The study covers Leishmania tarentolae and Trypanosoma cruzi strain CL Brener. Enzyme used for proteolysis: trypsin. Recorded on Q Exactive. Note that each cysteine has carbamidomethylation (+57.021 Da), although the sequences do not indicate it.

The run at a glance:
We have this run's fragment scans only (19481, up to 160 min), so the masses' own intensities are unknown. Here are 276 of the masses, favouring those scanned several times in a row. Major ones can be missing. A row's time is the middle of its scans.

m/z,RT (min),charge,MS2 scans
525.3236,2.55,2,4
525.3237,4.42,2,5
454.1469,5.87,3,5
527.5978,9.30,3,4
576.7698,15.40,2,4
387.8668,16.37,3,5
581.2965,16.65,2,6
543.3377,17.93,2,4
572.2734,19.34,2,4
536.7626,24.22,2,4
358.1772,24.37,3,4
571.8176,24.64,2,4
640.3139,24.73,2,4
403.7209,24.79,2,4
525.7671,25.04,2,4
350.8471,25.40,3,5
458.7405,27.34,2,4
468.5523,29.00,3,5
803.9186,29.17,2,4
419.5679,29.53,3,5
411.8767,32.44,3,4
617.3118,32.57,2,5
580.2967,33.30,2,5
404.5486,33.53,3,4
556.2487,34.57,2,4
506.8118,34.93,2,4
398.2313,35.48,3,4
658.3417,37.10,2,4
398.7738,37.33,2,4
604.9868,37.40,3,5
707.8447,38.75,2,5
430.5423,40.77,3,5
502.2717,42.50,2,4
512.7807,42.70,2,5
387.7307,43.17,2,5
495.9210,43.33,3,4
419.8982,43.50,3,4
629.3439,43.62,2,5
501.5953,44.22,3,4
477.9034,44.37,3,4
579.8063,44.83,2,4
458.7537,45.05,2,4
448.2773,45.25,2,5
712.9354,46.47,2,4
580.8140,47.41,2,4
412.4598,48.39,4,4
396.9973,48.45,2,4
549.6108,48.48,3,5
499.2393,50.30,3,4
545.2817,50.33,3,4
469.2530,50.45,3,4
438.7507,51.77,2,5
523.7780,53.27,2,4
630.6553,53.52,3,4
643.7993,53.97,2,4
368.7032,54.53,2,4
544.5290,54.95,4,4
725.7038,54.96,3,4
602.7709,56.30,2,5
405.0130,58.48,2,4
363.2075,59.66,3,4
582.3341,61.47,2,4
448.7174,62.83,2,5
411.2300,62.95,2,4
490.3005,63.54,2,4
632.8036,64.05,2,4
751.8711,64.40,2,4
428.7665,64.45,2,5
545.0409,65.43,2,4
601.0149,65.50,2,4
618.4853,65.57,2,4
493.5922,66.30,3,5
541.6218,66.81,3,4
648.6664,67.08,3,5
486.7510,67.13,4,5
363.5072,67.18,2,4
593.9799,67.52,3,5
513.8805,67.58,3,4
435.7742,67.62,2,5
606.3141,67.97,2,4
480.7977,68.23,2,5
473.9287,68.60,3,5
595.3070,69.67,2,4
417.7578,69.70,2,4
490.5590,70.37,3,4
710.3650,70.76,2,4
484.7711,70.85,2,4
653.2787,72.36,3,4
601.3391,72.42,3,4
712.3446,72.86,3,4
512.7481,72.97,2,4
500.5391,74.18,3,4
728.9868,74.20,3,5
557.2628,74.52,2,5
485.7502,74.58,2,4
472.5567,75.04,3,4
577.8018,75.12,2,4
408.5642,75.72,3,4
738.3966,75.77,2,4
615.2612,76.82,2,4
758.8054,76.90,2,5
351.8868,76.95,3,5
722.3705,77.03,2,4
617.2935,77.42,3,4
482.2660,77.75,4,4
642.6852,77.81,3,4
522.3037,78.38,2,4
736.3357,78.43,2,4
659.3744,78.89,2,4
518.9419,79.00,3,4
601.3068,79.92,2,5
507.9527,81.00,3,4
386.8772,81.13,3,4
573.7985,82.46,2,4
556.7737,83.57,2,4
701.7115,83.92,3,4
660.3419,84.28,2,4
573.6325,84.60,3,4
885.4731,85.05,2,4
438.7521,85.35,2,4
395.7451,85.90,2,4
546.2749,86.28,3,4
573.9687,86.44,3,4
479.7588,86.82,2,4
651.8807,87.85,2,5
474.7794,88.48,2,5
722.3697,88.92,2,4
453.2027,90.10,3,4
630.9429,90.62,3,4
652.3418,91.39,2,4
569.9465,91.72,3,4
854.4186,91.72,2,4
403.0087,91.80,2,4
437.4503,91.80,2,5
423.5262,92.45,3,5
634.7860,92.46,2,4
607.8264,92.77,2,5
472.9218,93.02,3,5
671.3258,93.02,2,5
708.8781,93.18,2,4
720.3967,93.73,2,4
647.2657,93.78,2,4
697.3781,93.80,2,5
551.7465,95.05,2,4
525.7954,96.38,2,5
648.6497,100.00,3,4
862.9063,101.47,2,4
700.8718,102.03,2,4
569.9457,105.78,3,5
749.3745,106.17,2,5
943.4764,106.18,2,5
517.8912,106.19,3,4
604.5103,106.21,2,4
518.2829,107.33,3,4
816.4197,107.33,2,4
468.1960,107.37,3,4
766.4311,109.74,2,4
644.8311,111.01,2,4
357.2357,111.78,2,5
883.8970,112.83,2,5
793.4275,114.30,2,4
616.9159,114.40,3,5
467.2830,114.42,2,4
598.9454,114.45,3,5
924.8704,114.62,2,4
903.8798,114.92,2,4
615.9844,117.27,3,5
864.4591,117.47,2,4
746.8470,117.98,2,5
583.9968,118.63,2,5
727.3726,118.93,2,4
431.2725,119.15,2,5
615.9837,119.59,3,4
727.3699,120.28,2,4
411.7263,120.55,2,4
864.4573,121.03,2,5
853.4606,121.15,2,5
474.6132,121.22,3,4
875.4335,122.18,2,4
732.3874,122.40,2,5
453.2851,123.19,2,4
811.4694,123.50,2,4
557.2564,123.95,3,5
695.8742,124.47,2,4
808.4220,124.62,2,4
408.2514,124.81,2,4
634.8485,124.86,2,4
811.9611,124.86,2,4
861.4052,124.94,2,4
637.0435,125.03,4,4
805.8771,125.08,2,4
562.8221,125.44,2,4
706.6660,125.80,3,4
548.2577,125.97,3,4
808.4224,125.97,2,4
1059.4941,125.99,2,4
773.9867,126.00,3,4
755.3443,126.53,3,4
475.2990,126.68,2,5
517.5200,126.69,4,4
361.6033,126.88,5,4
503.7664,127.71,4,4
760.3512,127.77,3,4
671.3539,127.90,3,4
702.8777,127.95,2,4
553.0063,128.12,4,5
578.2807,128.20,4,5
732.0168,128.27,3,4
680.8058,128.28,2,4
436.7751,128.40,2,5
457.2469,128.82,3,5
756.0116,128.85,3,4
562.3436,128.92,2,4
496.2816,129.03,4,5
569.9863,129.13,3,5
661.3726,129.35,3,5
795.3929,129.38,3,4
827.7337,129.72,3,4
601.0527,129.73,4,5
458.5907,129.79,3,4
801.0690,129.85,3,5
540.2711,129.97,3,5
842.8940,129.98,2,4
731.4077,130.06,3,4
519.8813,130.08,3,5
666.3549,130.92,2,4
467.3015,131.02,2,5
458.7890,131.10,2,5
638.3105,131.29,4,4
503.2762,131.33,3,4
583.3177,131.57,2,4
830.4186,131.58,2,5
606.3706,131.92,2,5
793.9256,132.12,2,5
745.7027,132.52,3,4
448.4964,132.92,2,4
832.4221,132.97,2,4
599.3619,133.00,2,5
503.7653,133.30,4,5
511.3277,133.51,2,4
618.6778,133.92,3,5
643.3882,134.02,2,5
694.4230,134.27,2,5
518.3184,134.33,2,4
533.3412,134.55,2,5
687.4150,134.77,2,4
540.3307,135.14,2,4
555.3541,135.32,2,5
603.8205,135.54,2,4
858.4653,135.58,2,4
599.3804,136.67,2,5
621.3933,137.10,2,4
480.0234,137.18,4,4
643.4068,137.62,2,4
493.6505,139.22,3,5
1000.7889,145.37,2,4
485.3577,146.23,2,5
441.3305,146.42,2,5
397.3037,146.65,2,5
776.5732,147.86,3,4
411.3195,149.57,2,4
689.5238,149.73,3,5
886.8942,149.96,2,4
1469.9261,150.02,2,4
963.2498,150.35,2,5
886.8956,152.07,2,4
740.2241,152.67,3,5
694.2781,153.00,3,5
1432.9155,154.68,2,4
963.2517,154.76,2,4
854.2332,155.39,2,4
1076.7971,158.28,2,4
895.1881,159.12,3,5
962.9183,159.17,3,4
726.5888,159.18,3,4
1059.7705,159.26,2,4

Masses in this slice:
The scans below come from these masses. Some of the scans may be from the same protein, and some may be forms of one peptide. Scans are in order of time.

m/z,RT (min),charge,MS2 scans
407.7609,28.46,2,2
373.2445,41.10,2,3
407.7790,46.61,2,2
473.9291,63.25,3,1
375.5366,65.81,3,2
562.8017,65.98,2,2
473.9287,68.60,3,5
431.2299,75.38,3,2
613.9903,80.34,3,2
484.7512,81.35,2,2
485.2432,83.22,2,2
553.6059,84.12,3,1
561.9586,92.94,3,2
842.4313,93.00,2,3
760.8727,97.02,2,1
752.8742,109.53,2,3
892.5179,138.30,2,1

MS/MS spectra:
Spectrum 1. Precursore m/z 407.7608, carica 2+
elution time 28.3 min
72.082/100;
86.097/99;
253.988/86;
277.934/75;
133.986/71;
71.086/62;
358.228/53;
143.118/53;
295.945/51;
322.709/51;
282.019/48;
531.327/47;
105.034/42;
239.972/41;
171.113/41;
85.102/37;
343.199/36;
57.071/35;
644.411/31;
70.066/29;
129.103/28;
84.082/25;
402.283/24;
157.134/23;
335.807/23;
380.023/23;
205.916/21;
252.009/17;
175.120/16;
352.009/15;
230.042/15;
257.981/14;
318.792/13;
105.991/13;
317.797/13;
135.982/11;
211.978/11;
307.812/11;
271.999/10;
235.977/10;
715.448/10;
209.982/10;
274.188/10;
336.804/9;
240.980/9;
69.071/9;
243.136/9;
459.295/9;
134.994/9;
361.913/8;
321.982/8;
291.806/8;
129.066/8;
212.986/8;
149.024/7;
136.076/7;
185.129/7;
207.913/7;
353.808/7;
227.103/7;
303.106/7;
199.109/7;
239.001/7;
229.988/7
Peptide: VAIEKVR
Confidence in the match: 99%
Identified fragments: 72.08 is immonium V | 84.08 is immonium K-NH3 | 86.10 is immonium L/I | 143.12 is a2 | 171.11 is b2 | 175.12 is y1 | 274.19 is y2 | 322.71 is y5(2+) | 358.23 is y6(2+) | 402.28 is y3 | 531.33 is y4 | 644.41 is y5 | 715.45 is y6

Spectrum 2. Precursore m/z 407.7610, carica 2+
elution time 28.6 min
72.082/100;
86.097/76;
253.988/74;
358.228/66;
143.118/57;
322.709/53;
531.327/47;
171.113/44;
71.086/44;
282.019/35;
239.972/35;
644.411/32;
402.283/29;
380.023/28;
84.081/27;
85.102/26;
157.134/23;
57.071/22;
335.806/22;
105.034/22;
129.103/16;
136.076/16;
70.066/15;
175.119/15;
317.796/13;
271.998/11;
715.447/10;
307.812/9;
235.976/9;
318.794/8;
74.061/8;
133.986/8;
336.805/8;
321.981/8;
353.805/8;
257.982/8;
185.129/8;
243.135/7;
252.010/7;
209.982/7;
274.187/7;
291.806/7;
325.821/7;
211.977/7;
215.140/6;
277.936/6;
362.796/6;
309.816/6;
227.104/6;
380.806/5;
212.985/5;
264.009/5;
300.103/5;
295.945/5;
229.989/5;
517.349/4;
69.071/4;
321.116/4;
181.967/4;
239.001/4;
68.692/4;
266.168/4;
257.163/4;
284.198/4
Same precursor as scan 1 and at about the same time. The peaks in common include that scan's y1, y2, y3, y4, y5, y5(2+), y6 and y6(2+).
Peptide: VAIEKVR
Confidence in the match: 98%
Identified fragments: 72.08 is immonium V | 84.08 is immonium K-NH3 | 86.10 is immonium L/I | 143.12 is a2 | 157.13 is AI-CO internal | 171.11 is b2 | 175.12 is y1 | 185.13 is AI internal | 215.14 is IE-CO internal | 243.14 is IE internal | 257.16 is y2-NH3 | 266.17 is y4(2+) | 274.19 is y2 | 284.20 is b3 | 322.71 is y5(2+) | 358.23 is y6(2+) | 402.28 is y3 | 531.33 is y4 | 644.41 is y5 | 715.45 is y6

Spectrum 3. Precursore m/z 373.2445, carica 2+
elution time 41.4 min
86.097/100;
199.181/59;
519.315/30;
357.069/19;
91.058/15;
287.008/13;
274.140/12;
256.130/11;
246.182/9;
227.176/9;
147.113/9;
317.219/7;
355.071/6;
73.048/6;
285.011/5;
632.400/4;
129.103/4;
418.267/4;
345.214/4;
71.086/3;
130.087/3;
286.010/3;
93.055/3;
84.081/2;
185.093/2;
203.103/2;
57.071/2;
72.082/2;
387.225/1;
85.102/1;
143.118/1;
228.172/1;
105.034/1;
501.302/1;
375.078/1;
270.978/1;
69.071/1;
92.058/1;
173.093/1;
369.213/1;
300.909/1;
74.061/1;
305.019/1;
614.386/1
Peptide: LITTAVK
Confidence in the match: 99%
Identified fragments: 72.08 is immonium V | 74.06 is immonium T | 84.08 is immonium K-NH3 | 86.10 is immonium L/I | 129.10 is y1-H2O | 130.09 is y1-NH3 | 147.11 is y1 | 173.09 is TA internal | 185.09 is TT-H2O internal | 199.18 is a2 | 203.10 is TT internal | 227.18 is b2 | 228.17 is y2-H2O | 246.18 is y2 | 256.13 is TTA-H2O internal | 274.14 is TTA internal | 317.22 is y3 | 387.23 is ITTA internal | 418.27 is y4 | 501.30 is y5-H2O | 519.32 is y5 | 614.39 is y6-H2O | 632.40 is y6

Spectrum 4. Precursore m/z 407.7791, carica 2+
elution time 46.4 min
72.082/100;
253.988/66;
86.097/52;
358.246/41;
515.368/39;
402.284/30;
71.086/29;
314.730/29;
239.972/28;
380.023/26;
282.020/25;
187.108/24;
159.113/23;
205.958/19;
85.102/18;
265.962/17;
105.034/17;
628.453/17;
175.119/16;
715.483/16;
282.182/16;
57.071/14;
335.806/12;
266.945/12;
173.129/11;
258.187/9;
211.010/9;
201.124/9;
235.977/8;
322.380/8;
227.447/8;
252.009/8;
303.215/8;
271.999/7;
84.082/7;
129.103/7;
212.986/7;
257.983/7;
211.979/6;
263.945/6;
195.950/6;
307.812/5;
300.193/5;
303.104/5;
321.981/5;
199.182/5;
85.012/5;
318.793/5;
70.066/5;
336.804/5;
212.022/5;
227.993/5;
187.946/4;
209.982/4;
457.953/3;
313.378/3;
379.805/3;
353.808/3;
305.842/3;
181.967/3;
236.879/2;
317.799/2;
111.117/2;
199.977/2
Peptide: VSLLVKR
Confidence in the match: 90%
Identified fragments: 72.08 is immonium V | 84.08 is immonium K-NH3 | 86.10 is immonium L/I | 159.11 is a2 | 173.13 is SL-CO internal | 175.12 is y1 | 187.11 is b2 | 201.12 is SL internal | 258.19 is y4(2+) | 282.18 is b3-H2O | 300.19 is b3 | 303.22 is y2 | 314.73 is y5(2+) | 358.25 is y6(2+) | 402.28 is y3 | 515.37 is y4 | 628.45 is y5 | 715.48 is y6

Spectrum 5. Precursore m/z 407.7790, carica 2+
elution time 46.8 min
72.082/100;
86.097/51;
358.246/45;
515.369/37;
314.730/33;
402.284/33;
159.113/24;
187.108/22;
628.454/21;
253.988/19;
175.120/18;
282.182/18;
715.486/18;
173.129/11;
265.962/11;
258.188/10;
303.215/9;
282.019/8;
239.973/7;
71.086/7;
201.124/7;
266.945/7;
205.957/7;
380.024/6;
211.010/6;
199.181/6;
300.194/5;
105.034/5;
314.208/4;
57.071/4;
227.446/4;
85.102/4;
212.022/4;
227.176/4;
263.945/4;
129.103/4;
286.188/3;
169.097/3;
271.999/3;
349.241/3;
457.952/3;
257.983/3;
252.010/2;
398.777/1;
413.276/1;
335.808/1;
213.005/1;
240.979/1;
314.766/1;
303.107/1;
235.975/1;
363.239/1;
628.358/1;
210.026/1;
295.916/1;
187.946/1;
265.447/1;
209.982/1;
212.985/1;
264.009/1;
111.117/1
The same precursor as scan 4 and at about the same time. Recurring here: scan 4's y2, y3, y4, y4(2+), y5, y5(2+), y6 and y6(2+).
Peptide: VSLLVKR
Confidence in the match: 90%
Identified fragments: 72.08 is immonium V | 86.10 is immonium L/I | 159.11 is a2 | 169.10 is b2-H2O | 173.13 is SL-CO internal | 175.12 is y1 | 187.11 is b2 | 199.18 is LL-CO internal | 201.12 is SL internal | 227.18 is LL internal | 258.19 is y4(2+) | 282.18 is b3-H2O | 286.19 is y2-NH3 | 300.19 is b3 | 303.22 is y2 | 314.21 is SLL internal | 314.73 is y5(2+) | 349.24 is y6-H2O(2+) | 358.25 is y6(2+) | 398.78 is precursor-H2O(2+) | 402.28 is y3 | 413.28 is b4 | 515.37 is y4 | 628.45 is y5 | 715.49 is y6

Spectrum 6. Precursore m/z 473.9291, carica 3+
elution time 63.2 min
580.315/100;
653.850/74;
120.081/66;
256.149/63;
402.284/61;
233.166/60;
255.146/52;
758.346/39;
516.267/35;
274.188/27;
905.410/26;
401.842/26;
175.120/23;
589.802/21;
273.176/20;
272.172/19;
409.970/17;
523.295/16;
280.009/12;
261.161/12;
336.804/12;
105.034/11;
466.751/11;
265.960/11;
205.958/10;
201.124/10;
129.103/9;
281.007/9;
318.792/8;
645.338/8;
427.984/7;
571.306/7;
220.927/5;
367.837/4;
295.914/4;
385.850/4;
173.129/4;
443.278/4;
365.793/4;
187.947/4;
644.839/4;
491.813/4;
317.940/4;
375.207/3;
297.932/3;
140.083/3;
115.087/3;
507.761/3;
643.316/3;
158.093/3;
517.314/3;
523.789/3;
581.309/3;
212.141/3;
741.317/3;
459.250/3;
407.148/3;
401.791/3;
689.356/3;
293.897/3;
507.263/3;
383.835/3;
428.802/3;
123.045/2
Peptide: LFNLSRGDDVRK
Confidence in the match: 99%
Identified fragments: 120.08 is immonium F | 129.10 is y1-H2O | 173.13 is LS-CO internal | 201.12 is LS internal | 233.17 is a2 | 261.16 is b2 | 375.21 is b3 | 402.28 is y3 | 466.75 is y8(2+) | 517.31 is y4 | 523.30 is y9(2+) | 571.31 is y10-H2O(2+) | 580.32 is y10(2+) | 644.84 is y11-H2O(2+) | 645.34 is y11-NH3(2+) | 653.85 is y11(2+) | 689.36 is y6

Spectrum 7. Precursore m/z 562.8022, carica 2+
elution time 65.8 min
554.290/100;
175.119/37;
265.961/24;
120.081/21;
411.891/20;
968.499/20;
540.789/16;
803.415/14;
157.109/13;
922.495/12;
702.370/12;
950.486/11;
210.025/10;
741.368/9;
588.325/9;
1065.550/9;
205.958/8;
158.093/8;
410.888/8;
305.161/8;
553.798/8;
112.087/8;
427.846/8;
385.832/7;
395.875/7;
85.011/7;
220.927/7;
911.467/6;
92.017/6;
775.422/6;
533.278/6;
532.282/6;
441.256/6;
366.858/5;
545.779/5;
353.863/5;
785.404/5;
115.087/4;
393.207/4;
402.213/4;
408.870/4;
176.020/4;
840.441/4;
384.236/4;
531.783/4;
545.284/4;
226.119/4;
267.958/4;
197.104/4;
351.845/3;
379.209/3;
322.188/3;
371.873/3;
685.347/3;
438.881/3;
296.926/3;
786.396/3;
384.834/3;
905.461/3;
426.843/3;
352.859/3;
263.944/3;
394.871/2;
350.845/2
Peptide: RGAVGFNTFR
Confidence in the match: 99%
Identified fragments: 112.09 is immonium R-NH3 | 120.08 is immonium F | 157.11 is y1-H2O | 158.09 is y1-NH3 | 175.12 is y1 | 197.10 is b2-NH3 | 305.16 is y2-NH3 | 322.19 is y2 | 384.24 is b4 | 393.21 is b8-H2O(2+) | 402.21 is b8(2+) | 441.26 is b5 | 553.80 is precursor-H2O(2+) | 554.29 is precursor-NH3(2+) | 588.33 is b6 | 685.35 is b7-NH3 | 702.37 is b7 | 741.37 is y6 | 775.42 is a8 | 785.40 is b8-H2O | 786.40 is b8-NH3 | 803.42 is b8 | 840.44 is y7 | 911.47 is y8 | 922.50 is a9 | 950.49 is b9 | 968.50 is y9

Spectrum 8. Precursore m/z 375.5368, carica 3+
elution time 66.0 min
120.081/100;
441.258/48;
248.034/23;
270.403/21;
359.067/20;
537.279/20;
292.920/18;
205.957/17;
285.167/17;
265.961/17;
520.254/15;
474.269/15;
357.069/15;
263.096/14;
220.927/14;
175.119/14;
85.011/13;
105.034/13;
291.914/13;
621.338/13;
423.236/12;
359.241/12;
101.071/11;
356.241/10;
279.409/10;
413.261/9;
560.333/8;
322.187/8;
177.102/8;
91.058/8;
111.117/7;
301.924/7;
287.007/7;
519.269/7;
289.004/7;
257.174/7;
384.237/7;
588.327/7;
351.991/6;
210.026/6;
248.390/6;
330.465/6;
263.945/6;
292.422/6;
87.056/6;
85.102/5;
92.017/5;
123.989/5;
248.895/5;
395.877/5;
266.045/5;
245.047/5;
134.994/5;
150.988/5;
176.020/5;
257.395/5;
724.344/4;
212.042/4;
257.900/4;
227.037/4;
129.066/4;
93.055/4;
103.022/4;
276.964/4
The same neutral mass as scan 7, at another charge and at about the same time. Recurring here: scan 7's b4, b5, b6, y1 and y2.
Peptide: RGAVGFNTFR
Confidence in the match: 99%
Identified fragments: 87.06 is immonium N | 120.08 is immonium F | 175.12 is y1 | 257.17 is a3 | 285.17 is b3 | 322.19 is y2 | 356.24 is a4 | 384.24 is b4 | 413.26 is a5 | 423.24 is y3 | 441.26 is b5 | 519.27 is y4-H2O | 520.25 is y4-NH3 | 537.28 is y4 | 560.33 is a6 | 588.33 is b6 | 724.34 is y6-NH3

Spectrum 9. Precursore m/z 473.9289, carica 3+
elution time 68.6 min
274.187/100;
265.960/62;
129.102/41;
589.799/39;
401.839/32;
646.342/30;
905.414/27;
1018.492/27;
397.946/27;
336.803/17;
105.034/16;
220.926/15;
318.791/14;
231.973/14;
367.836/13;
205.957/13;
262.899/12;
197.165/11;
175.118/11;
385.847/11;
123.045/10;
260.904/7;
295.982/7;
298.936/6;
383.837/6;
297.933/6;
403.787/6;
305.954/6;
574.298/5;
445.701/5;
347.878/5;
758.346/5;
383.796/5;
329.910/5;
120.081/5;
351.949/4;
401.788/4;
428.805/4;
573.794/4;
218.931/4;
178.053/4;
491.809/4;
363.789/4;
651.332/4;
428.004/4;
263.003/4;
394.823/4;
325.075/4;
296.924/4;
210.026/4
Peptide: KLFNLSRGDDVR
Confidence in the match: 90%
Identified fragments: 120.08 is immonium F | 175.12 is y1 | 274.19 is y2 | 573.79 is b10(2+) | 574.30 is b10(2+) M+1 | 589.80 is y10(2+) | 646.34 is y11(2+)

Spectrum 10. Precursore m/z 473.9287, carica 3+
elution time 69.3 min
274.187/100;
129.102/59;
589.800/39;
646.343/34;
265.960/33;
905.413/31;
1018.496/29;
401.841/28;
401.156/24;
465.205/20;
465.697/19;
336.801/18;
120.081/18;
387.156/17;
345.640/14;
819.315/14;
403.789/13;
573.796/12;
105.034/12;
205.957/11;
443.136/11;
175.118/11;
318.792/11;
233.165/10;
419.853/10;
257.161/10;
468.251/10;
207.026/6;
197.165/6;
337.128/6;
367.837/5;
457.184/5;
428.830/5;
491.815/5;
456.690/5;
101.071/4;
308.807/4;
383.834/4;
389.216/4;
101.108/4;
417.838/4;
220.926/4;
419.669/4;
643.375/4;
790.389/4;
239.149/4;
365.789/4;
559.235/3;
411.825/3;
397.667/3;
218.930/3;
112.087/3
The same precursor as scan 9. Shared peaks include scan 9's b10(2+), y1, y2, y10(2+) and y11(2+).
Peptide: KLFNLSRGDDVR
Confidence in the match: 90%
Identified fragments: 101.11 is a1 | 112.09 is immonium R-NH3 | 120.08 is immonium F | 175.12 is y1 | 257.16 is y2-NH3 | 274.19 is y2 | 389.22 is y3 | 468.25 is precursor-NH3(3+) | 573.80 is b10(2+) | 589.80 is y10(2+) | 646.34 is y11(2+)

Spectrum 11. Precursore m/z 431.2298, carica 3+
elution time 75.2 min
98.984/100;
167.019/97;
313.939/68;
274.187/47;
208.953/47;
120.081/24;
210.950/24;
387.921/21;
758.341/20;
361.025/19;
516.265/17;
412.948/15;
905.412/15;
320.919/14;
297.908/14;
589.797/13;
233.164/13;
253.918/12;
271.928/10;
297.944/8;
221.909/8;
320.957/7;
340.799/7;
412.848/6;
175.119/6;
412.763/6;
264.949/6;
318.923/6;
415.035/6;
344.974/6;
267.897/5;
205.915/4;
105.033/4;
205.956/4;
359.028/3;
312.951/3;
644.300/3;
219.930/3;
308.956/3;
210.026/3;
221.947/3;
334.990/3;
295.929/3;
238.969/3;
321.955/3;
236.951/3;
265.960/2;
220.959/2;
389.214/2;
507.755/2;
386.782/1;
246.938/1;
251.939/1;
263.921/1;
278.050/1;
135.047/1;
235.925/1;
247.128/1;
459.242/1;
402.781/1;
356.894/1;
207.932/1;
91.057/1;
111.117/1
Against scan 10, the neutral mass is about 128.10 Da lighter. Shared peaks include scan 10's y1, y2, y3 and y10(2+).
Peptide: LFNLSRGDDVR
Confidence in the match: 99%
Identified fragments: 120.08 is immonium F | 175.12 is y1 | 233.16 is a2 | 274.19 is y2 | 389.21 is y3 | 459.24 is y8(2+) | 507.76 is y9-NH3(2+) | 516.27 is y9(2+) | 589.80 is y10(2+)

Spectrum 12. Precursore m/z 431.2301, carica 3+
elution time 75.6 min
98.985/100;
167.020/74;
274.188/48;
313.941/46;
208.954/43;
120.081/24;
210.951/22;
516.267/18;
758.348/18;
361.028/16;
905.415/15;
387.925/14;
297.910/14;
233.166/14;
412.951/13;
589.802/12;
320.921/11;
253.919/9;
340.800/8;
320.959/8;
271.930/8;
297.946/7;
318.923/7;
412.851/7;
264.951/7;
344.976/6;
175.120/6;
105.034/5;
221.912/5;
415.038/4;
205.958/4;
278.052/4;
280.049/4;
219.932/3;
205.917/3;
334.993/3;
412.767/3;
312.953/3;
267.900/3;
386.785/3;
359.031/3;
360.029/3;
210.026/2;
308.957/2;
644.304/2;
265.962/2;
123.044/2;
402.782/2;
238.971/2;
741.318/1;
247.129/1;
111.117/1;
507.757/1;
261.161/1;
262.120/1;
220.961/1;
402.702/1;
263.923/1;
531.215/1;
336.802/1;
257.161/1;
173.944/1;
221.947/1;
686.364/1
The same precursor as scan 11 and at about the same time. Recurring here: scan 11's y1, y2, y9(2+) and y10(2+).
Peptide: LFNLSRGDDVR
Confidence in the match: 99%
Identified fragments: 120.08 is immonium F | 175.12 is y1 | 233.17 is a2 | 257.16 is y2-NH3 | 261.16 is b2 | 274.19 is y2 | 402.70 is y7(2+) | 507.76 is y9-NH3(2+) | 516.27 is y9(2+) | 589.80 is y10(2+)

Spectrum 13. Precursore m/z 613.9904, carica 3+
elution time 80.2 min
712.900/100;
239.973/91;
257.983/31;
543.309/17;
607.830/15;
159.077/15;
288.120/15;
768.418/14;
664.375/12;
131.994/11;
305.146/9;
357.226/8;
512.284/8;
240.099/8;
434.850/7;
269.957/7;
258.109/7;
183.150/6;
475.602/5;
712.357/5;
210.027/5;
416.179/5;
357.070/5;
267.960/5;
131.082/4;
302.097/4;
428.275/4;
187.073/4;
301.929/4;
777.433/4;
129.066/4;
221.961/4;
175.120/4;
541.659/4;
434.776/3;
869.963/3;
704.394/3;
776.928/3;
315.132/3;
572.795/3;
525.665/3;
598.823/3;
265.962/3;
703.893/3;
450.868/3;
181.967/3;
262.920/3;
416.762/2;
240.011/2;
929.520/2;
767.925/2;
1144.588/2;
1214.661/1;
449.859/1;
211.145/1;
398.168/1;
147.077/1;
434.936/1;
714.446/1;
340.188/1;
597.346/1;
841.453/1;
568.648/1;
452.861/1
Peptide: TGEQPIEGVTDVSVPRR
Confidence in the match: 99%
Identified fragments: 131.08 is a2 | 159.08 is b2 | 175.12 is y1 | 183.15 is PI-CO internal | 187.07 is GE internal | 211.15 is PI internal | 240.10 is EQ-H2O internal | 258.11 is EQ internal | 288.12 is b3 | 315.13 is GEQ internal | 340.19 is PIE internal | 357.23 is y6(2+) | 398.17 is b4-H2O | 416.18 is b4 | 428.28 is y3 | 543.31 is y10(2+) | 597.35 is y5-NH3 | 598.82 is y11-H2O(2+) | 607.83 is y11(2+) | 664.38 is y12(2+) | 703.89 is y13-H2O(2+) | 704.39 is y13-H2O(2+) M+1 | 712.90 is y13(2+) | 767.93 is y14-H2O(2+) | 768.42 is y14-NH3(2+) | 776.93 is y14(2+) | 777.43 is y14(2+) M+1 | 841.45 is y15(2+) | 869.96 is y16(2+) | 929.52 is y8 | 1214.66 is y11

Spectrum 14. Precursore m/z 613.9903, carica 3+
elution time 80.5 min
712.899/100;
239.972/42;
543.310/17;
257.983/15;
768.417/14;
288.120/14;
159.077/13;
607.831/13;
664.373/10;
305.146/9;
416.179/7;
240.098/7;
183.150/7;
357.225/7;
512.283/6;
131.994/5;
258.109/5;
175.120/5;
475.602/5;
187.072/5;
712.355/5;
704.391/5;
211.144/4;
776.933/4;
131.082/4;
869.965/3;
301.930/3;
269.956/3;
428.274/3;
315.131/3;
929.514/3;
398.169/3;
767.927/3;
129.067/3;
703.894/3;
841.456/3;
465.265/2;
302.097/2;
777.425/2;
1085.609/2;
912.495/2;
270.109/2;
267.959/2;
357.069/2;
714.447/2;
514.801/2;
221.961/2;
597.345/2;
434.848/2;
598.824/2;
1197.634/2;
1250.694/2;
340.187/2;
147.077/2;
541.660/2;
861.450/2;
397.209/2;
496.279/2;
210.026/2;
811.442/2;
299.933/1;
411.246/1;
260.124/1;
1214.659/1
Same precursor as scan 13 and at about the same time. Recurring here: that scan's y10(2+), y11, y11(2+), y12(2+), y13(2+), y14(2+), y15(2+) and y16(2+).
Peptide: TGEQPIEGVTDVSVPRR
Confidence in the match: 99%
Identified fragments: 131.08 is a2 | 159.08 is b2 | 175.12 is y1 | 183.15 is PI-CO internal | 187.07 is GE internal | 211.14 is PI internal | 240.10 is EQ-H2O internal | 258.11 is EQ internal | 260.12 is a3 | 270.11 is b3-H2O | 288.12 is b3 | 315.13 is GEQ internal | 340.19 is PIE internal | 357.23 is y6(2+) | 397.21 is PIEG internal | 398.17 is b4-H2O | 411.25 is y3-NH3 | 416.18 is b4 | 428.27 is y3 | 465.27 is y8(2+) | 496.28 is PIEGV internal | 514.80 is y9(2+) | 543.31 is y10(2+) | 597.35 is y5-NH3 | 598.82 is y11-H2O(2+) | 607.83 is y11(2+) | 664.37 is y12(2+) | 703.89 is y13-H2O(2+) | 704.39 is y13-NH3(2+) | 712.90 is y13(2+) | 767.93 is y14-H2O(2+) | 768.42 is y14-NH3(2+) | 776.93 is y14(2+) | 811.44 is y7-NH3 | 841.46 is y15(2+) | 861.45 is y16-NH3(2+) | 869.97 is y16(2+) | 912.50 is y8-NH3 | 929.51 is y8 | 1085.61 is y10 | 1197.63 is y11-NH3 | 1214.66 is y11

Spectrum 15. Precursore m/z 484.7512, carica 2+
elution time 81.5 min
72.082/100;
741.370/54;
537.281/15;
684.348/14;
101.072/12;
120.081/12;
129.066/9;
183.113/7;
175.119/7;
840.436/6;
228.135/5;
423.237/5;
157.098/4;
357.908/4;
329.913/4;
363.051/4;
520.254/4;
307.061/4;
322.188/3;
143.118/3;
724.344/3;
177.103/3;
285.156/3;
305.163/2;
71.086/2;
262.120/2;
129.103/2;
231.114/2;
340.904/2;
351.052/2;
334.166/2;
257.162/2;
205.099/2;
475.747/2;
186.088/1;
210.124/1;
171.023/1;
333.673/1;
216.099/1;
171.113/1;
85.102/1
Compared with scan 8, the neutral mass is about 156.10 Da lighter. Recurring here: scan 8's y1, y2, y3 and y4. Shifted by that mass: that scan's b3 to 129.07 (b2 here), b4 to 228.14 (b3 here), b5 to 285.16 (b4 here).
Peptide: GAVGFNTFR
Confidence in the match: 99%
Identified fragments: 72.08 is immonium V | 101.07 is a2 | 120.08 is immonium F | 129.07 is b2 | 129.10 is VG-CO internal | 143.12 is AV-CO internal | 157.10 is VG internal | 171.11 is AV internal | 175.12 is y1 | 177.10 is GF-CO internal | 205.10 is GF internal | 210.12 is b3-H2O | 216.10 is NT internal | 228.14 is b3 | 257.16 is a4 | 262.12 is FN internal | 285.16 is b4 | 305.16 is y2-NH3 | 322.19 is y2 | 333.67 is y5-H2O(2+) | 334.17 is y5-NH3(2+) | 423.24 is y3 | 475.75 is precursor-H2O(2+) | 520.25 is y4-NH3 | 537.28 is y4 | 684.35 is y5 | 724.34 is y6-NH3 | 741.37 is y6 | 840.44 is y7

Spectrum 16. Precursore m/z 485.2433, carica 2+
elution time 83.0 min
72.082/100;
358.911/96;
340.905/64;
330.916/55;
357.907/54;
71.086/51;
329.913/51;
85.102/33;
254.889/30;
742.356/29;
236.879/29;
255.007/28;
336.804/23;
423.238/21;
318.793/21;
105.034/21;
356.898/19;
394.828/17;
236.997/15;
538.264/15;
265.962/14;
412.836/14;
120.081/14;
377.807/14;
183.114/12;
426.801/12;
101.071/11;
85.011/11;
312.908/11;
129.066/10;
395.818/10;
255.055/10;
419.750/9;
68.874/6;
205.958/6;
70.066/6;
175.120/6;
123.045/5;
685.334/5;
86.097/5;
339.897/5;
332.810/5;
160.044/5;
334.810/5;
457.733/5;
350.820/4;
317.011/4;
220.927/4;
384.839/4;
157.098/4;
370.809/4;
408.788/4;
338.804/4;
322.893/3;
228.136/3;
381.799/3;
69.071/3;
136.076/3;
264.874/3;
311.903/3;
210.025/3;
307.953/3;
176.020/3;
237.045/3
Against scan 15, this peptide measures about 0.98 Da heavier. The peaks in common include scan 15's b2, b3, y1 and y3. Shifted by that mass: that scan's y4 to 538.26, y5 to 685.33, y6 to 742.36.
Peptide: GAVGFN(+0.98)TFR
Confidence in the match: 85%
Next best: another sequence or form (15%)
Identified fragments: 72.08 is immonium V | 101.07 is a2 | 120.08 is immonium F | 129.07 is b2 | 175.12 is y1 | 228.14 is b3 | 423.24 is y3 | 538.26 is y4 | 685.33 is y5 | 742.36 is y6

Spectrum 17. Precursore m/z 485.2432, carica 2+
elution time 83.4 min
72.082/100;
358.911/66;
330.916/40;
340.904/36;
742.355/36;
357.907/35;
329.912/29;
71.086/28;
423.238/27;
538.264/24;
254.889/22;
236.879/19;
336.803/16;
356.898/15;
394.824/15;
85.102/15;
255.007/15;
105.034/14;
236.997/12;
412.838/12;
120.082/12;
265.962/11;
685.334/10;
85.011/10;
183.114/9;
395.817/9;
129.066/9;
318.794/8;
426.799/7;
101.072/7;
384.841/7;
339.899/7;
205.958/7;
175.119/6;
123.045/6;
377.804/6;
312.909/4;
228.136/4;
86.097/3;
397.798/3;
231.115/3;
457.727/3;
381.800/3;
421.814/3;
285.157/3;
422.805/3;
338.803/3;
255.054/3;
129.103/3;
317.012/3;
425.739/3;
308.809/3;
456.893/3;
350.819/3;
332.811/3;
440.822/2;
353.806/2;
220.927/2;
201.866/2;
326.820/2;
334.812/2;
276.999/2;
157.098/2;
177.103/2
The same precursor as scan 16 and at about the same time. Recurring here: that scan's b2, b3, y1, y3, y4, y5 and y6.
Peptide: GAVGFN(+0.98)TFR
Confidence in the match: 99%
Identified fragments: 72.08 is immonium V | 101.07 is a2 | 120.08 is immonium F | 129.07 is b2 | 175.12 is y1 | 228.14 is b3 | 285.16 is b4 | 423.24 is y3 | 538.26 is y4 | 685.33 is y5 | 742.36 is y6

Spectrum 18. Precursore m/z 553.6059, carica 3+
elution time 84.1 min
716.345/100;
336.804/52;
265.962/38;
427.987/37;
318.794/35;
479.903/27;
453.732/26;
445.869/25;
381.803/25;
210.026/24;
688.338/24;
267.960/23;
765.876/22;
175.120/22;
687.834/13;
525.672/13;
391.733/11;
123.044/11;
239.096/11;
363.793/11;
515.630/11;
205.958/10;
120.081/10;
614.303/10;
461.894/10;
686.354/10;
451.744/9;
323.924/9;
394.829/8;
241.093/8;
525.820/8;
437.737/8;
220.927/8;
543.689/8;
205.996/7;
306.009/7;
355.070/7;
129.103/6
Peptide: GAVGFNTFRGYQGER
Confidence in the match: 90%
Identified fragments: 120.08 is immonium F | 175.12 is y1 | 614.30 is y10(2+) | 687.83 is y11(2+) | 716.35 is y12(2+) | 765.88 is y13(2+)

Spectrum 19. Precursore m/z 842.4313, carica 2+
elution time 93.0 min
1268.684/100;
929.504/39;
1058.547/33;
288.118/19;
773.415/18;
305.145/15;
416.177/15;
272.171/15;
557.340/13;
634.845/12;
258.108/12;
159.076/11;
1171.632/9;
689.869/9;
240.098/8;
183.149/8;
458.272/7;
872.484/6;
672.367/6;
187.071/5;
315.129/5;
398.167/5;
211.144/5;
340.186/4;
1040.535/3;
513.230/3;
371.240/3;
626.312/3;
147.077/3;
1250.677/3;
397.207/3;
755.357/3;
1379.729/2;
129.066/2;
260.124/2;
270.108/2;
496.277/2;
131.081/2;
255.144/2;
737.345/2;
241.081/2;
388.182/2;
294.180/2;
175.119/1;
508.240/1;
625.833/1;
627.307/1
Relative to scan 14, the neutral mass is about 156.10 Da lighter. The peaks in common include that scan's b2, b3, b4 and y1. Moved by the same mass, divided by the ion's charge: that scan's y3 to 272.17 (y2 here), y8 to 773.42 (y7 here), y10 to 929.50 (y9 here), y11 to 1058.55 (y10 here), y13(2+) to 634.85 (y12(2+) here).
Peptide: TGEQPIEGVTDVSVPR
Confidence in the match: 99%
Identified fragments: 131.08 is a2 | 159.08 is b2 | 175.12 is y1 | 183.15 is PI-CO internal | 187.07 is GE internal | 211.14 is PI internal | 240.10 is EQ-H2O internal | 255.14 is y2-NH3 | 258.11 is EQ internal | 260.12 is a3 | 270.11 is b3-H2O | 272.17 is y2 | 288.12 is b3 | 315.13 is GEQ internal | 340.19 is PIE internal | 371.24 is y3 | 388.18 is a4 | 397.21 is PIEG internal | 398.17 is b4-H2O | 416.18 is b4 | 458.27 is y4 | 496.28 is PIEGV internal | 513.23 is b5 | 557.34 is y5 | 626.31 is b6 | 634.85 is y12(2+) | 672.37 is y6 | 689.87 is y13-H2O(2+) | 737.35 is b7-H2O | 755.36 is b7 | 773.42 is y7 | 872.48 is y8 | 929.50 is y9 | 1040.54 is y10-H2O | 1058.55 is y10 | 1171.63 is y11 | 1250.68 is y12-H2O | 1268.68 is y12

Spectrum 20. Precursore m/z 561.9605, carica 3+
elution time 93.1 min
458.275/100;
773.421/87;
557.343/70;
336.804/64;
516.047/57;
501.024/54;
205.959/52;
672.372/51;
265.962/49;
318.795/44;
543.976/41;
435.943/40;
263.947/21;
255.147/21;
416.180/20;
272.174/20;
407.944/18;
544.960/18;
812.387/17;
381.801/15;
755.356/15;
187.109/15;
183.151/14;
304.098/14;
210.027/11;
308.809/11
Same neutral mass as scan 19, in a different charge state and at about the same time. The peaks in common include that scan's b4, b7, y2, y4, y5, y6 and y7.
Peptide: TGEQPIEGVTDVSVPR
Confidence in the match: 90%
Identified fragments: 187.11 is VS internal | 255.15 is y2-NH3 | 272.17 is y2 | 416.18 is b4 | 458.28 is y4 | 557.34 is y5 | 672.37 is y6 | 755.36 is b7 | 773.42 is y7 | 812.39 is b8

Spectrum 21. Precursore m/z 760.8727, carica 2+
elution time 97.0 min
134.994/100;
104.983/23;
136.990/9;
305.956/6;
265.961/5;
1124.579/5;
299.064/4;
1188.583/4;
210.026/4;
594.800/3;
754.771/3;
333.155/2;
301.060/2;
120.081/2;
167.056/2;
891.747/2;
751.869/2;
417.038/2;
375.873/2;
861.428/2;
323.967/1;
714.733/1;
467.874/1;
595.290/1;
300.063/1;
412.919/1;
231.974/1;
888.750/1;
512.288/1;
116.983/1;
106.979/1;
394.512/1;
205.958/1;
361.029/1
Peptide: QGFPMVQGVM(+15.99)APSR
Confidence in the match: 50%
Next best: QGFPM(+15.99)VQGVMAPSR (10%); another sequence or form (40%)
Identified fragments for the first candidate: 120.08 is immonium F | 333.16 is b3 | 594.80 is y11(2+) | 751.87 is precursor-H2O(2+) | 861.43 is y8 | 1188.58 is y11

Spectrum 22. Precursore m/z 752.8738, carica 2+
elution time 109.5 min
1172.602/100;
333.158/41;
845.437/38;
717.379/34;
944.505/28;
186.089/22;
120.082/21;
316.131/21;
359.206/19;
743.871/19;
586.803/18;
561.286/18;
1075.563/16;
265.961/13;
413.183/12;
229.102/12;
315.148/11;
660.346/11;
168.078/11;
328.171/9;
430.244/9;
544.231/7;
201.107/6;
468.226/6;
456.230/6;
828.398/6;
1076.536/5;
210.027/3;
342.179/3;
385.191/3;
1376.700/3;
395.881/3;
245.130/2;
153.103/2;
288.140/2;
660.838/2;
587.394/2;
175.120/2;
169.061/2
Peptide: QGFPMVQGVMAPSR
Confidence in the match: 99%
Identified fragments: 120.08 is immonium F | 168.08 is b2-H2O | 169.06 is b2-NH3 | 175.12 is y1 | 186.09 is b2 | 201.11 is PM-CO internal | 229.10 is PM internal | 245.13 is FP internal | 288.14 is GVM internal | 315.15 is b3-H2O | 316.13 is b3-NH3 | 328.17 is PMV internal | 333.16 is b3 | 342.18 is y3-NH3 | 359.21 is y3 | 413.18 is b4-NH3 | 430.24 is y4 | 456.23 is PMVQ internal | 544.23 is b5-NH3 | 561.29 is y5 | 586.80 is y11(2+) | 717.38 is y7 | 743.87 is precursor-H2O(2+) | 845.44 is y8 | 944.51 is y9 | 1172.60 is y11 | 1376.70 is y13

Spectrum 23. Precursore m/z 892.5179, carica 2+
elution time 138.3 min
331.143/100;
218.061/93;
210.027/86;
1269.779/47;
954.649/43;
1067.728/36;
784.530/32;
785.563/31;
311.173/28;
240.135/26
Peptide: GCILASDIAVLNVVIVK
Confidence in the match: 90%
Identified fragments: 218.06 is b2 | 331.14 is b3 | 784.53 is y7 | 954.65 is y9 | 1067.73 is y10 | 1269.78 is y12

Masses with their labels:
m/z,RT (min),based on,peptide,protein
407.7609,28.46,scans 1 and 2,VAIEKVR,40S ribosomal protein S6 (Q4DSU0)
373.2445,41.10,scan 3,LITTAVK,40S ribosomal protein S6 (Q4DSU0)
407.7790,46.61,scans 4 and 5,VSLLVKR,40S ribosomal protein S6 (Q4DSU0)
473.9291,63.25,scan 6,LFNLSRGDDVRK,40S ribosomal protein S6 (Q4DSU0)
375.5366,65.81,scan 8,RGAVGFNTFR,40S ribosomal protein S6 (Q4DSU0)
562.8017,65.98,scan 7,RGAVGFNTFR,40S ribosomal protein S6 (Q4DSU0)
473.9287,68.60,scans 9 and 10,KLFNLSRGDDVR,40S ribosomal protein S6 (Q4DSU0)
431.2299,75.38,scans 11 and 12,LFNLSRGDDVR,40S ribosomal protein S6 (Q4DSU0)
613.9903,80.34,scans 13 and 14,TGEQPIEGVTDVSVPRR,40S ribosomal protein S6 (Q4DSU0)
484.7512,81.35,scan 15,GAVGFNTFR,40S ribosomal protein S6 (Q4DSU0)
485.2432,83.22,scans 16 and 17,GAVGFN(+0.98)TFR,40S ribosomal protein S6 (Q4DSU0)
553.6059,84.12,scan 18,GAVGFNTFRGYQGER,40S ribosomal protein S6 (Q4DSU0)
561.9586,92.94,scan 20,TGEQPIEGVTDVSVPR,40S ribosomal protein S6 (Q4DSU0)
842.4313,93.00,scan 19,TGEQPIEGVTDVSVPR,40S ribosomal protein S6 (Q4DSU0)
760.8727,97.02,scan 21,QGFPMVQGVM(+15.99)APSR (only a guess),"40S ribosomal protein S6 (Q4DSU0), if the peptide is right"
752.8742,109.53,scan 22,QGFPMVQGVMAPSR,40S ribosomal protein S6 (Q4DSU0)
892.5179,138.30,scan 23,GCILASDIAVLNVVIVK,40S ribosomal protein S6 (Q4DSU0)

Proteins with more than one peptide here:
- Scans 1, 2, 3, 4, 5, 6, 7, 8, 9, 10, 11, 12, 13, 14, 15, 16, 17, 18, 19, 20, 22 and 23: 13 peptides of 40S ribosomal protein S6 (Tc00.1047053510769.49, Q4DSU0, Trypanosoma cruzi). These scans cover residues 60-95, 102-135, 146-158, 182-188 and 197-203 of its 250 residues. Scan 21 may belong here too.